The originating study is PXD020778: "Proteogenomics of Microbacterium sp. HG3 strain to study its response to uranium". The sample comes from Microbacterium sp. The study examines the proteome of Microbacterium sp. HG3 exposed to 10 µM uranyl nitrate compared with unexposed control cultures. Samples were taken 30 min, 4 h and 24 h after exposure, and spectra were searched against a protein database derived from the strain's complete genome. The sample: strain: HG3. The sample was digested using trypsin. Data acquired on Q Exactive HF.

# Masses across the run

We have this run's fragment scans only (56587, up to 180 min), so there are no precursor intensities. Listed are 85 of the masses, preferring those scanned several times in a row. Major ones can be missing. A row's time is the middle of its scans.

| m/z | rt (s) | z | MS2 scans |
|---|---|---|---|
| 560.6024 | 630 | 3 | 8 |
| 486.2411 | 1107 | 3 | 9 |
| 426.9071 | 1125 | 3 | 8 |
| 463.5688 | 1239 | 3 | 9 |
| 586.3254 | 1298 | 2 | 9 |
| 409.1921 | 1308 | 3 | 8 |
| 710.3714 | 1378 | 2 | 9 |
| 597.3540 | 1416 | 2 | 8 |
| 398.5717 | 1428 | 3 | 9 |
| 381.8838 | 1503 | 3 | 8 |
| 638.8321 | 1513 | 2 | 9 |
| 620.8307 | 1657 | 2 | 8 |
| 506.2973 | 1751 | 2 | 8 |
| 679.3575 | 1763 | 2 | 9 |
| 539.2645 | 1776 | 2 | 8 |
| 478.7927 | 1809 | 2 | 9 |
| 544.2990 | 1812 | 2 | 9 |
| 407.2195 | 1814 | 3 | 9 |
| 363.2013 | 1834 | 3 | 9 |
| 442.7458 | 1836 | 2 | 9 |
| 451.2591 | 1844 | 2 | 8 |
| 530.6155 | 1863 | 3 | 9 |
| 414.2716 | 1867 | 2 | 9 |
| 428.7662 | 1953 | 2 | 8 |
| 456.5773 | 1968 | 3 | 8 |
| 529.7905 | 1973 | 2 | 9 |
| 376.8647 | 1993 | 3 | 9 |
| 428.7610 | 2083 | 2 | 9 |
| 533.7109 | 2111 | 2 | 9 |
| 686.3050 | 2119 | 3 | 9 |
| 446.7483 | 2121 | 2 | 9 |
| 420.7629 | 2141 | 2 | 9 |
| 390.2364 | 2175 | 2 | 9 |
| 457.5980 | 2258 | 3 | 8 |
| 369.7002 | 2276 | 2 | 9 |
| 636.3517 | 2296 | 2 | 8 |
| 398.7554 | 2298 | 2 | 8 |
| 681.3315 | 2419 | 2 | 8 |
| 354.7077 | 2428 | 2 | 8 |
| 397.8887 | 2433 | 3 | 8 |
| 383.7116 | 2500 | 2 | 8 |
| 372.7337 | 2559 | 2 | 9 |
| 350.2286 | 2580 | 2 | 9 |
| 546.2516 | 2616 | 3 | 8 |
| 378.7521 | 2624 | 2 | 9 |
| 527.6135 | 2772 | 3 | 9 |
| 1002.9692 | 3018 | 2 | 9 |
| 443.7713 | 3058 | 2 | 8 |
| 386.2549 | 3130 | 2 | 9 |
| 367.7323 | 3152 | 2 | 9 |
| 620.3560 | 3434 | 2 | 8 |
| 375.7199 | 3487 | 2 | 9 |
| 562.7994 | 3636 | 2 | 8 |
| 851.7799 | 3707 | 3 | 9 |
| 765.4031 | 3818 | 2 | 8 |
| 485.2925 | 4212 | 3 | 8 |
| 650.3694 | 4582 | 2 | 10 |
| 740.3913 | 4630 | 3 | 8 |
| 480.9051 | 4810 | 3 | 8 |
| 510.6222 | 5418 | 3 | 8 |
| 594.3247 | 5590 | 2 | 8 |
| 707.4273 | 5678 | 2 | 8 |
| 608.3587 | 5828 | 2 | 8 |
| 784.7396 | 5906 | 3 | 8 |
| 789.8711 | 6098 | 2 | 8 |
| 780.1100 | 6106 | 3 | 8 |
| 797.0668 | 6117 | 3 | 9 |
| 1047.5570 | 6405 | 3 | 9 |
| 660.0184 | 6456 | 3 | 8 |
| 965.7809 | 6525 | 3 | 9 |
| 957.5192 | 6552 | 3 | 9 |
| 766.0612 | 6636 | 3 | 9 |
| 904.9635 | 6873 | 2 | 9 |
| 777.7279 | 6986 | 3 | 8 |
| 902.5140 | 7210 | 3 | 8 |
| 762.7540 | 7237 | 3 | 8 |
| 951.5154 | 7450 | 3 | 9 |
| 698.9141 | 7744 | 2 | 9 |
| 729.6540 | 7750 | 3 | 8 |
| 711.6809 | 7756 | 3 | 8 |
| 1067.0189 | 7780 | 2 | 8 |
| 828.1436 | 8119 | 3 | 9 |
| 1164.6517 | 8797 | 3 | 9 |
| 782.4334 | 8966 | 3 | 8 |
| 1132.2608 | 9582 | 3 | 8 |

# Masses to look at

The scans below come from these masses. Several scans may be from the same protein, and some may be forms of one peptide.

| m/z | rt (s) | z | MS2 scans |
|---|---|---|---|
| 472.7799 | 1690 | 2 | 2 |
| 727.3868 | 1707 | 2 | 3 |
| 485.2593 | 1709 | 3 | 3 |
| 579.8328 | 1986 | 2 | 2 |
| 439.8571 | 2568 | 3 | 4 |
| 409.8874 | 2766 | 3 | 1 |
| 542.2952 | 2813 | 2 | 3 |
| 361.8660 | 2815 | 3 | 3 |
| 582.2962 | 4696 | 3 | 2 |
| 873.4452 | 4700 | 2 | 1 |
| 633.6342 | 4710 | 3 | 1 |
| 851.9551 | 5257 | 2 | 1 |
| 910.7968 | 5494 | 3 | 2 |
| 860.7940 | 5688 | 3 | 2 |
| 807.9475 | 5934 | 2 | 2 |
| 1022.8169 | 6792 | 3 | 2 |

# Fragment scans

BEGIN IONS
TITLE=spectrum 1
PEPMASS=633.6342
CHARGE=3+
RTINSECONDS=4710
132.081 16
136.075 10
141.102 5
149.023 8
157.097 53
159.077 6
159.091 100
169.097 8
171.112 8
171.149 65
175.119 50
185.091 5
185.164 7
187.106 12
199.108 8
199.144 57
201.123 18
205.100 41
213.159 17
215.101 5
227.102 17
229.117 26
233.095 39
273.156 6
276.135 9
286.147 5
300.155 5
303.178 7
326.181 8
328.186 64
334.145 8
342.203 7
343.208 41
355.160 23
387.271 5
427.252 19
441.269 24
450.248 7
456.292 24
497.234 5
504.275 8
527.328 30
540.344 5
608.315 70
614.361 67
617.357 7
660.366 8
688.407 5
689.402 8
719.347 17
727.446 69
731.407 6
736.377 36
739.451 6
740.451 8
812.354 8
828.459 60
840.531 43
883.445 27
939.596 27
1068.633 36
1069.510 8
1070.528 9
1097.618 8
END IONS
What each peak is: 159.091 [imm. W]; 608.315 [y5]; 175.119 [y1]; 205.100 [a2]; 233.095 [b2]; 736.377 [y6]; 883.445 [y7]; 355.160 [internal-PEQ]; 719.347 [y6-NH3]; 812.354 [b8-H2O]; 334.145 [b3]; 1069.510 [y8]; 450.248 [y3]; 303.178 [y2]; 497.234 [internal-PEQAA]; 286.147 [y2-NH3]
Best candidate: TMTPEQAAWFQGTFQR - 0.99
Source protein: MoxR-like ATPase (MLI01_16150, A0A4Y4B8H6, Microbacterium maritypicum)

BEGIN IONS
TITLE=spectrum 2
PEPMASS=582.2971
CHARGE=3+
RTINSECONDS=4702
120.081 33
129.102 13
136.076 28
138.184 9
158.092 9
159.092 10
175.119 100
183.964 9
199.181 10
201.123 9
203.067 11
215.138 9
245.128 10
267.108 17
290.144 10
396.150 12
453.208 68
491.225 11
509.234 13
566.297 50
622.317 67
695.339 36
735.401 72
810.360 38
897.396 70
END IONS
What each peak is: 175.119 [y1]; 735.401 [b6]; 897.396 [y7]; 453.208 [y3]; 622.317 [b5]; 566.297 [y4]; 810.360 [y6]; 695.339 [y5]; 136.076 [imm. Y]; 267.108 [b2]; 509.234 [b4]; 396.150 [b3]; 491.225 [b4-H2O]; 203.067 [internal-SD]; 290.144 [y2]; 201.123 [internal-LS]; 158.092 [y1-NH3]
Best candidate: EHELLLLSDEIYDR - 0.99

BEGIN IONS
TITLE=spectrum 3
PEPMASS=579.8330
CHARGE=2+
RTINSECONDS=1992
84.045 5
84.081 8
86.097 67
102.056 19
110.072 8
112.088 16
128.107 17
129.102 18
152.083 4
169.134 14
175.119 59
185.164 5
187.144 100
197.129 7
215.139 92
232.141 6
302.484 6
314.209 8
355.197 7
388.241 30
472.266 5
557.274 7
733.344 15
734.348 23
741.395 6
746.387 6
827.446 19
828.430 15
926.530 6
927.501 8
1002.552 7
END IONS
What each peak is: 187.144 [a2]; 215.139 [b2]; 86.097 [imm. L/I]; 175.119 [y1]; 388.241 [y3]; 827.446 [y8-H2O]; 112.088 [imm. R-NH3]; 314.209 [b3]; 927.501 [y9-NH3]; 557.274 [y5-NH3]; 197.129 [b2-H2O]; 741.395 [y7-NH3]
Best candidate: TLVSALADGRR - 0.99
Source protein: RNA-binding protein (NMQ05_09680, A0ACD4B1L2, Microbacterium maritypicum)

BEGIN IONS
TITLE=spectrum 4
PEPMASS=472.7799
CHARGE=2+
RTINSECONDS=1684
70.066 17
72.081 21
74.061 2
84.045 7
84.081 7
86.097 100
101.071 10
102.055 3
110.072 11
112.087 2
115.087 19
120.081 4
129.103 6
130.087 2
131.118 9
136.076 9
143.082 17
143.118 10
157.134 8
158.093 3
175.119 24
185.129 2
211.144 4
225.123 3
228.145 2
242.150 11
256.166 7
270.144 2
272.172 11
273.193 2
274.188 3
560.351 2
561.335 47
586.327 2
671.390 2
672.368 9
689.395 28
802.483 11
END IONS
What each peak is: 86.097 [imm. L/I]; 561.335 [y5]; 689.395 [y6]; 175.119 [y1]; 72.081 [imm. V]; 115.087 [a2]; 143.082 [b2]; 802.483 [y7]; 242.150 [internal-LQ]; 101.071 [imm. Q]; 672.368 [y6-NH3]; 157.134 [internal-AL-CO]; 84.045 [imm. Q-NH3]; 256.166 [b3]; 158.093 [y1-NH3]; 274.188 [y2]; 671.390 [y6-H2O]; 112.087 [imm. R-NH3]; 185.129 [internal-AL]
Best candidate: AALQSSLVR - 0.99
Source protein: DUF5719 family protein (NMQ05_11370, A0ACD4B2U2, Microbacterium maritypicum)

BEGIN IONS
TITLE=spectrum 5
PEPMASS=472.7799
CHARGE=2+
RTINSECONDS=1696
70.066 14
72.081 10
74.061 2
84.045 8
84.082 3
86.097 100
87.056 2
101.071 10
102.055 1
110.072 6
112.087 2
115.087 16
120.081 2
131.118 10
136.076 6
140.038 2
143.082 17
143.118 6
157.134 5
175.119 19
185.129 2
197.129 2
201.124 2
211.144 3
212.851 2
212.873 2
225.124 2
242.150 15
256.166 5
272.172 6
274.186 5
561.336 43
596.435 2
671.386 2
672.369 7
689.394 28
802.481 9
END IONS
The same precursor as scan 4 and at about the same time. Recurring here: scan 4's b2, b3, y1, y2, y5, y6 and y7.
What each peak is: 86.097 [imm. L/I]; 561.336 [y5]; 689.394 [y6]; 175.119 [y1]; 143.082 [b2]; 115.087 [a2]; 242.150 [internal-LQ]; 72.081 [imm. V]; 101.071 [imm. Q]; 802.481 [y7]; 84.045 [imm. Q-NH3]; 672.369 [y6-NH3]; 256.166 [b3]; 157.134 [internal-AL-CO]; 274.186 [y2]; 671.386 [y6-H2O]; 185.129 [internal-AL]; 112.087 [imm. R-NH3]; 201.124 [internal-SL]
Best candidate: AALQSSLVR - 0.99
Source protein: DUF5719 family protein (NMQ05_11370, A0ACD4B2U2, Microbacterium maritypicum)

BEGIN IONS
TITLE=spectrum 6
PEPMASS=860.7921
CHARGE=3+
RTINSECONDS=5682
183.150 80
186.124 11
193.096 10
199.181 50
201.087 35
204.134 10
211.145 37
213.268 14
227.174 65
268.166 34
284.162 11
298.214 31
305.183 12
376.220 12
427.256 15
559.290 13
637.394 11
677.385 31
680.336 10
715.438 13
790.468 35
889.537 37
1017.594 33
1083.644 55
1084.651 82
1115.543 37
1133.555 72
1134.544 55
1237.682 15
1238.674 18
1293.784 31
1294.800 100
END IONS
What each peak is: 1133.555 [b11]; 889.537 [y9]; 1115.543 [b11-H2O]; 201.087 [b2]; 790.468 [y8]; 268.166 [internal-PLG]; 1017.594 [y10]; 677.385 [y7]; 1237.682 [y12]; 559.290 [internal-PLGYQ]; 305.183 [y3]; 376.220 [y4]; 186.124 [y2-H2O]; 204.134 [y2]; 680.336 [b7]
Best candidate: EAAATVHPDLQPLGYQVLTSIATGK - 0.90
Source protein: MarR family transcriptional regulator (F6W70_02245, A0A4Y4BC39, Microbacterium maritypicum)
Likely also present: IIAEPLPTGLGTLVAVR, charge 2, m/z 860.52; its peaks: 227.174 [b2]; 298.214 [b3]; 427.256 [b4]; 637.394 [b6]; 1293.784 [y13]

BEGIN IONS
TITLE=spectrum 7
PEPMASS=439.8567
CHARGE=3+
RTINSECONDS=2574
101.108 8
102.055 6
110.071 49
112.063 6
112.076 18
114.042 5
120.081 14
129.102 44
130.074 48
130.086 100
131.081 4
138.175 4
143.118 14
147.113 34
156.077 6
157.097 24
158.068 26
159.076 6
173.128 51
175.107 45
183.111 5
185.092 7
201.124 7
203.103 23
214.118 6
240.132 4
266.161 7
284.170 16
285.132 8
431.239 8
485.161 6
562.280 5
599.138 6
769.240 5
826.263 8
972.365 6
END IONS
What each peak is: 120.081 [imm. F]; 102.055 [imm. E]; 159.076 [b2]; 131.081 [a2]
Best candidate: TGETFSEDEFR - 0.60 / something unlisted - 0.40

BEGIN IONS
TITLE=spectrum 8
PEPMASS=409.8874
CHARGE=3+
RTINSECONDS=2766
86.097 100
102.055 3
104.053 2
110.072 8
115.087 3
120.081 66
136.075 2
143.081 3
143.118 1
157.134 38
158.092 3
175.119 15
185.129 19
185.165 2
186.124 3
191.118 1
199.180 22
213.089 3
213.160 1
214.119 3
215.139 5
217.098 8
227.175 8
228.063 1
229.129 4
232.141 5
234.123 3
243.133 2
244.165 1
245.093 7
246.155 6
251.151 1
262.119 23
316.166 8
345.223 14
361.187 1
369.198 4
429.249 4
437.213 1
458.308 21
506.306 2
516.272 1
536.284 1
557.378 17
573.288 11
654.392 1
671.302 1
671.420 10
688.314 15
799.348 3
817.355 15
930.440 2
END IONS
What each peak is: 86.097 [imm. L/I]; 120.081 [imm. F]; 157.134 [internal-LA-CO]; 199.180 [a2]; 185.129 [internal-LA]; 175.119 [y1]; 688.314 [y6]; 817.355 [y7]; 573.288 [y5]; 227.175 [b2]; 110.072 [imm. H]; 232.141 [y2]; 215.139 [internal-LE-CO]; 369.198 [y3]; 799.348 [y7-H2O]; 102.055 [imm. E]; 158.092 [y1-NH3]; 930.440 [y8]; 243.133 [internal-LE]; 516.272 [y4]
Best candidate: ILALEN[+0.9840]GFHGR - 0.99

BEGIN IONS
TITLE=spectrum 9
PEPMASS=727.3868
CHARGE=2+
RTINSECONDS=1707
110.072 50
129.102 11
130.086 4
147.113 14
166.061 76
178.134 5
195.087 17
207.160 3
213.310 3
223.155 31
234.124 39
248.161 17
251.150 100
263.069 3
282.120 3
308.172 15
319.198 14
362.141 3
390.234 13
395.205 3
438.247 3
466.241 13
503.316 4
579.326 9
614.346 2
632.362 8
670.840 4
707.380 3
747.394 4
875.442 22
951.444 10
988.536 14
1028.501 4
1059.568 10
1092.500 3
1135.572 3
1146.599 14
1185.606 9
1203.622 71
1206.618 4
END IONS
What each peak is: 251.150 [b2]; 1203.622 [y13]; 110.072 [imm. H]; 223.155 [a2]; 875.442 [y9]; 248.161 [y2]; 195.087 [internal-HG]; 308.172 [b3]; 988.536 [y10]; 319.198 [y3]; 1146.599 [y12]; 147.113 [y1]; 466.241 [b5]; 390.234 [y4]; 129.102 [y1-H2O]; 951.444 [b10]; 1059.568 [y11]; 579.326 [b6]; 1185.606 [y13-H2O]; 632.362 [y6]; 130.086 [y1-NH3]; 747.394 [y7]; 503.316 [y5]; 670.840 [y14++]; 1206.618 [b13]; 282.120 [internal-HGS]; 707.380 [b8]; 438.247 [a5]; 395.205 [b4]; 1135.572 [b12]; 614.346 [y6-H2O]
Best candidate: IHGSALGADELAATK - 0.99

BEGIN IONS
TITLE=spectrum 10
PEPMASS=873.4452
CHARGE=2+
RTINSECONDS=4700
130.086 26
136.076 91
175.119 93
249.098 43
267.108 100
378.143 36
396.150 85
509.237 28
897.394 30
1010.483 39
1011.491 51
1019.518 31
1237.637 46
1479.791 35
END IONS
What each peak is: 267.108 [b2]; 175.119 [y1]; 136.076 [imm. Y]; 396.150 [b3]; 1011.491 [y8 isotope]; 249.098 [b2-H2O]; 1010.483 [y8]; 378.143 [b3-H2O]; 897.394 [y7]; 509.237 [b4]
Best candidate: EHELLLLSDEIYDR at M+1 - 0.90

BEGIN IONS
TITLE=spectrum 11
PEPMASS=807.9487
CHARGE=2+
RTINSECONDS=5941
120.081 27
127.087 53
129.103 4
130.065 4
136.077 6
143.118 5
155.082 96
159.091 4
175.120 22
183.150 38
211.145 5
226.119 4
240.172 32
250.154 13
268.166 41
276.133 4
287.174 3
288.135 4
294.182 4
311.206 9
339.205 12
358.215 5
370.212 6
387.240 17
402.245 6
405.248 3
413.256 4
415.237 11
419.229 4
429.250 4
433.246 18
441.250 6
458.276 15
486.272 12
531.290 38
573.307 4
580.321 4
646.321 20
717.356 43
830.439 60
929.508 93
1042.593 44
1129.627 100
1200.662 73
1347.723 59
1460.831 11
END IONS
What each peak is: 1129.627 [y10]; 155.082 [b2]; 929.508 [y8]; 1200.662 [y11]; 830.439 [y7]; 1347.723 [y12]; 127.087 [a2]; 1042.593 [y9]; 717.356 [y6]; 268.166 [b3]; 531.290 [y4]; 183.150 [internal-PI-CO]; 240.172 [a3]; 120.081 [imm. F]; 175.120 [y1]; 646.321 [y5]; 387.240 [a4]; 458.276 [a5]; 250.154 [b3-H2O]; 486.272 [b5]; 415.237 [b4]; 402.245 [y3]; 211.145 [internal-PI]; 358.215 [internal-PIF]; 573.307 [b6]; 429.250 [internal-PIFA]; 419.229 [internal-IFAS]
Best candidate: GPIFASIVLADEINR - 0.99
Source protein: MoxR-like ATPase (MLI01_16150, A0A4Y4B8H6, Microbacterium maritypicum)

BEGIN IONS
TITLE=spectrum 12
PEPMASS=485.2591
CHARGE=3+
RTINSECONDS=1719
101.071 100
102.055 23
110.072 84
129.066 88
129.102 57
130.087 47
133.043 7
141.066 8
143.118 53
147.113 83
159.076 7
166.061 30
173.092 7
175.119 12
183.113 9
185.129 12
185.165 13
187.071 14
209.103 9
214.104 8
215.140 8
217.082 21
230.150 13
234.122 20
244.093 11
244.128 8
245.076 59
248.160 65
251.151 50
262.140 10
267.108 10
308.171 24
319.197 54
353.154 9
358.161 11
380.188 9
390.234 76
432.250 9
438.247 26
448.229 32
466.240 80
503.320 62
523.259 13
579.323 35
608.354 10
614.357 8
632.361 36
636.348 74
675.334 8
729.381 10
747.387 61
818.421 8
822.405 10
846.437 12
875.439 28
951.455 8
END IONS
Same neutral mass as scan 9, in a different charge state and at about the same time. Recurring here: scan 9's y1, y2, y3, y4, y5, y6, y7 and y9.
What each peak is: 101.071 [internal-GA-CO]; 129.066 [internal-GA]; 110.072 [imm. H]; 147.113 [y1]; 466.240 [b5]; 390.234 [y4]; 636.348 [b7]; 248.160 [y2]; 503.320 [y5]; 747.387 [y7]; 245.076 [internal-DE]; 129.102 [y1-H2O]; 319.197 [y3]; 251.151 [b2]; 130.087 [y1-NH3]; 632.361 [y6]; 579.323 [b6]; 448.229 [b5-H2O]; 875.439 [y9]; 438.247 [a5]; 308.171 [b3]; 102.055 [imm. E]; 217.082 [internal-DE-CO]; 187.071 [internal-AD]; 230.150 [y2-H2O]; 185.129 [internal-AL]; 358.161 [internal-DEL]; 244.093 [internal-GAD]; 822.405 [b9]; 608.354 [a7]; 729.381 [y7-H2O]; 353.154 [internal-HGSA]; 614.357 [y6-H2O]; 244.128 [internal-AAT]; 141.066 [internal-SA-H2O]; 951.455 [b10]; 818.421 [y8]; 159.076 [internal-SA]; 173.092 [internal-AT]
Best candidate: IHGSALGADELAATK - 0.99

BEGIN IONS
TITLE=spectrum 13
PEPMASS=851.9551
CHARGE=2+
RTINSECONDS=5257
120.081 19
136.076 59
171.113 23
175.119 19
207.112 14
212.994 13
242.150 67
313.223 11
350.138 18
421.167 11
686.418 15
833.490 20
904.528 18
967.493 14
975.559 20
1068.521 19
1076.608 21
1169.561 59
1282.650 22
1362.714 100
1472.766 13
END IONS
What each peak is: 1362.714 [y13]; 242.150 [b3]; 171.113 [b2]; 1076.608 [y10]; 975.559 [y9]; 833.490 [y7]; 175.119 [y1]; 120.081 [imm. F]; 904.528 [y8]; 686.418 [y6]
Best candidate: IGAVGNDTAAFGVELLR - 0.90

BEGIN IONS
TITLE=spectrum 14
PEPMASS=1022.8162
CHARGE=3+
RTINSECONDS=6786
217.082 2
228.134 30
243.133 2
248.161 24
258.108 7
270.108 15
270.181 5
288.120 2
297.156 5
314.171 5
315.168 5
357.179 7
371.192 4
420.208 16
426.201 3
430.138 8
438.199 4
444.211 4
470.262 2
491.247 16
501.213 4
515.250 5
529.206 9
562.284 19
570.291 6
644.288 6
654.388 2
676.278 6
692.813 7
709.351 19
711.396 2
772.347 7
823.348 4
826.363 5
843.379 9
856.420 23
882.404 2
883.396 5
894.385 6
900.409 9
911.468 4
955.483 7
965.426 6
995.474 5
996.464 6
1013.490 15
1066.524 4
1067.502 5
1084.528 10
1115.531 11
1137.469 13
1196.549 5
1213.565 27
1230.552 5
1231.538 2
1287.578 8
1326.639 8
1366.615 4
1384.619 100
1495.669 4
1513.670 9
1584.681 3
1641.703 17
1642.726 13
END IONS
What each peak is: 1384.619 [y13]; 228.134 [b2]; 1213.565 [b12]; 248.161 [y2]; 856.420 [y8]; 562.284 [y6]; 709.351 [y7]; 1641.703 [y16]; 420.208 [y4]; 491.247 [y5]; 1013.490 [b10]; 270.108 [internal-PGD]; 1115.531 [y10]; 1084.528 [b11]; 843.379 [b8]; 900.409 [b9]; 529.206 [internal-PGDC[+57.0215]V]; 1513.670 [y14]; 430.138 [internal-PGDC[+57.0215]]; 1326.639 [b13]; 1287.578 [y12]; 357.179 [internal-VGAE]; 692.813 [y13++]; 772.347 [b7]; 258.108 [internal-EQ]; 955.483 [y9]; 996.464 [b10-NH3]; 644.288 [b6]; 676.278 [internal-PGDC[+57.0215]VF]; 883.396 [b9-NH3]; 1230.552 [y11]; 826.363 [b8-NH3]; 314.171 [internal-LAE]; 1196.549 [b12-NH3]; 995.474 [b10-H2O]; 515.250 [b5]; 297.156 [b3-H2O]; 270.181 [internal-LVG]; 1067.502 [b11-NH3]; 315.168 [b3]; 371.192 [internal-GLAE]; 1495.669 [y14-H2O]; 444.211 [b4]; 1066.524 [b11-H2O]; 1366.615 [y13-H2O]; 1584.681 [y15]; 426.201 [b4-H2O]; 288.120 [internal-SEA]; 882.404 [b9-H2O]; 243.133 [internal-EL]; 217.082 [internal-SE]
Best candidate: NLSEAEQAGLAELVGAEPGDC[+57.0215]VFFAAGDTK - 0.99

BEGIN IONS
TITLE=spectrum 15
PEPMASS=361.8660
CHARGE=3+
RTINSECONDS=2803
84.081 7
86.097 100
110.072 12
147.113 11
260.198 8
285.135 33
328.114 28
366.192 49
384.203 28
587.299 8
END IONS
What each peak is: 86.097 [imm. L/I]; 366.192 [b3-H2O]; 285.135 [b2]; 328.114 [internal-PDD]; 384.203 [b3]; 110.072 [imm. H]; 147.113 [y1]; 260.198 [y2]; 587.299 [y5]; 84.081 [imm. K-NH3]
Best candidate: HFVLPDDIK - 0.99
Source protein: MoxR-like ATPase (MLI01_16150, A0A4Y4B8H6, Microbacterium maritypicum)

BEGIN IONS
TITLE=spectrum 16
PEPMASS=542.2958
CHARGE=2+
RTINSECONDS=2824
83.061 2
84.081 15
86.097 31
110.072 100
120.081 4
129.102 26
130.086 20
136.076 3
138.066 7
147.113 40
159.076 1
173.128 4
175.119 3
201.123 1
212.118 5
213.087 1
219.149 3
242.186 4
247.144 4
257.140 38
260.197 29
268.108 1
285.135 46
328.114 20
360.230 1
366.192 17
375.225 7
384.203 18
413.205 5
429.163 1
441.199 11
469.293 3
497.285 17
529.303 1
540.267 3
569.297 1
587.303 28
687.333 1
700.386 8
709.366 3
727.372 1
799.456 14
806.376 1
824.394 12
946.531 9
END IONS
The same neutral mass as scan 15, in a different charge state and at about the same time. The peaks in common include scan 15's b2, b3, y1, y2 and y5.
What each peak is: 110.072 [imm. H]; 285.135 [b2]; 147.113 [y1]; 257.140 [a2]; 86.097 [imm. L/I]; 260.197 [y2]; 587.303 [y5]; 129.102 [y1-H2O]; 328.114 [internal-PDD]; 130.086 [y1-NH3]; 384.203 [b3]; 497.285 [b4]; 366.192 [b3-H2O]; 84.081 [imm. K-NH3]; 799.456 [y7]; 824.394 [b7]; 441.199 [internal-LPDD]; 946.531 [y8]; 700.386 [y6]; 375.225 [y3]; 247.144 [internal-FV]; 120.081 [imm. F]; 242.186 [y2-H2O]; 709.366 [b6]; 469.293 [a4]; 219.149 [internal-FV-CO]; 806.376 [b7-H2O]; 213.087 [internal-PD]; 569.297 [y5-H2O]; 360.230 [internal-FVL]
Best candidate: HFVLPDDIK - 0.99
Source protein: MoxR-like ATPase (MLI01_16150, A0A4Y4B8H6, Microbacterium maritypicum)

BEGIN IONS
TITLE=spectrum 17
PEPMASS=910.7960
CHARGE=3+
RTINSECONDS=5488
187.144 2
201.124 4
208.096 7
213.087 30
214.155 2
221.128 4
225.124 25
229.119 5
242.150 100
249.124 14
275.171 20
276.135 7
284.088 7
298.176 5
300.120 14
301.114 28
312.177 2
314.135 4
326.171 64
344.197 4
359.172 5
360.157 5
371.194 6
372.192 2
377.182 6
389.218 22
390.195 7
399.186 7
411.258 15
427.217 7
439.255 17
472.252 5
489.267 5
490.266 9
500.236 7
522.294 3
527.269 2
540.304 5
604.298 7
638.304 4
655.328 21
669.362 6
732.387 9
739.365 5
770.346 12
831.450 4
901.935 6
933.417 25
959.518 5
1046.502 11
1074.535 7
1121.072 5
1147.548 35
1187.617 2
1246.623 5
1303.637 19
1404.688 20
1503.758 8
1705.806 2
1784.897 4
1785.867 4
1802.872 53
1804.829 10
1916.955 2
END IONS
What each peak is: 242.150 [b2]; 326.171 [internal-PDL]; 1802.872 [y16]; 1147.548 [y9]; 213.087 [internal-PD]; 933.417 [y7]; 225.124 [b2-NH3]; 389.218 [b3]; 655.328 [y5]; 1404.688 [y12]; 1303.637 [y11]; 439.255 [internal-PDLL]; 411.258 [internal-LLPS]; 300.120 [internal-PSD]; 249.124 [internal-FT]; 770.346 [y6]; 1046.502 [y8]; 490.266 [b4]; 1503.758 [y13]; 427.217 [internal-TPDL]; 399.186 [internal-PSDV]; 500.236 [internal-PSDVT]; 276.135 [internal-QF]; 377.182 [internal-QFT]; 901.935 [y16++]; 298.176 [internal-LPS]; 359.172 [internal-QFT-H2O]; 472.252 [b4-H2O]; 229.119 [internal-DL]; 1246.623 [y10]; 1121.072 [y20++]; 201.124 [internal-VT]; 221.128 [internal-FT-CO]; 638.304 [y5-NH3]; 314.135 [internal-TPD]; 312.177 [y2]; 214.155 [a2]; 527.269 [y4]; 372.192 [b3-NH3]; 1705.806 [y15]
Best candidate: IQFTPDLLPSDVTGVTIYDQQSHR - 0.99
Source protein: MoxR-like ATPase (MLI01_16150, A0A4Y4B8H6, Microbacterium maritypicum)

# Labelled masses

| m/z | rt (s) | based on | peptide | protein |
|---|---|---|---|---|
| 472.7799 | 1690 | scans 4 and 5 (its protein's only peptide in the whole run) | AALQSSLVR | DUF5719 family protein (A0ACD4B2U2) (rests on one peptide) |
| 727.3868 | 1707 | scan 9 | IHGSALGADELAATK | - |
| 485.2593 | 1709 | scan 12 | IHGSALGADELAATK | - |
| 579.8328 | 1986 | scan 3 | TLVSALADGRR | RNA-binding protein (A0ACD4B1L2) |
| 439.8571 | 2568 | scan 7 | TGETFSEDEFR (uncertain) | - |
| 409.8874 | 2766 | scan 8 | ILALEN[+0.9840]GFHGR | - |
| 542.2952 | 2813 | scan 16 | HFVLPDDIK | MoxR-like ATPase (A0A4Y4B8H6) |
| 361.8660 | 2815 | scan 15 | HFVLPDDIK | MoxR-like ATPase (A0A4Y4B8H6) |
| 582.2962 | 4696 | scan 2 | EHELLLLSDEIYDR | - |
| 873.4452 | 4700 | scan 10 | EHELLLLSDEIYDR at M+1 | - |
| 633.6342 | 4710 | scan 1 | TMTPEQAAWFQGTFQR | MoxR-like ATPase (A0A4Y4B8H6) |
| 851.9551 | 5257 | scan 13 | IGAVGNDTAAFGVELLR | - |
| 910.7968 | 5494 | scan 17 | IQFTPDLLPSDVTGVTIYDQQSHR | MoxR-like ATPase (A0A4Y4B8H6) |
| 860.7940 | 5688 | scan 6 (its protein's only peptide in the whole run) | EAAATVHPDLQPLGYQVLTSIATGK | MarR family transcriptional regulator (A0A4Y4BC39) (rests on one peptide) |
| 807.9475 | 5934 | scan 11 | GPIFASIVLADEINR | MoxR-like ATPase (A0A4Y4B8H6) |
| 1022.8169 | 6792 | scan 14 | NLSEAEQAGLAELVGAEPGDC[+57.0215]VFFAAGDTK | - |

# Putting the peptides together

- Scans 1, 11, 15, 16 and 17: 4 peptides of MoxR-like ATPase (MLI01_16150, A0A4Y4B8H6, Microbacterium maritypicum). These scans cover residues 2-17, 74-97, 103-117 and 271-279 of its 323 residues.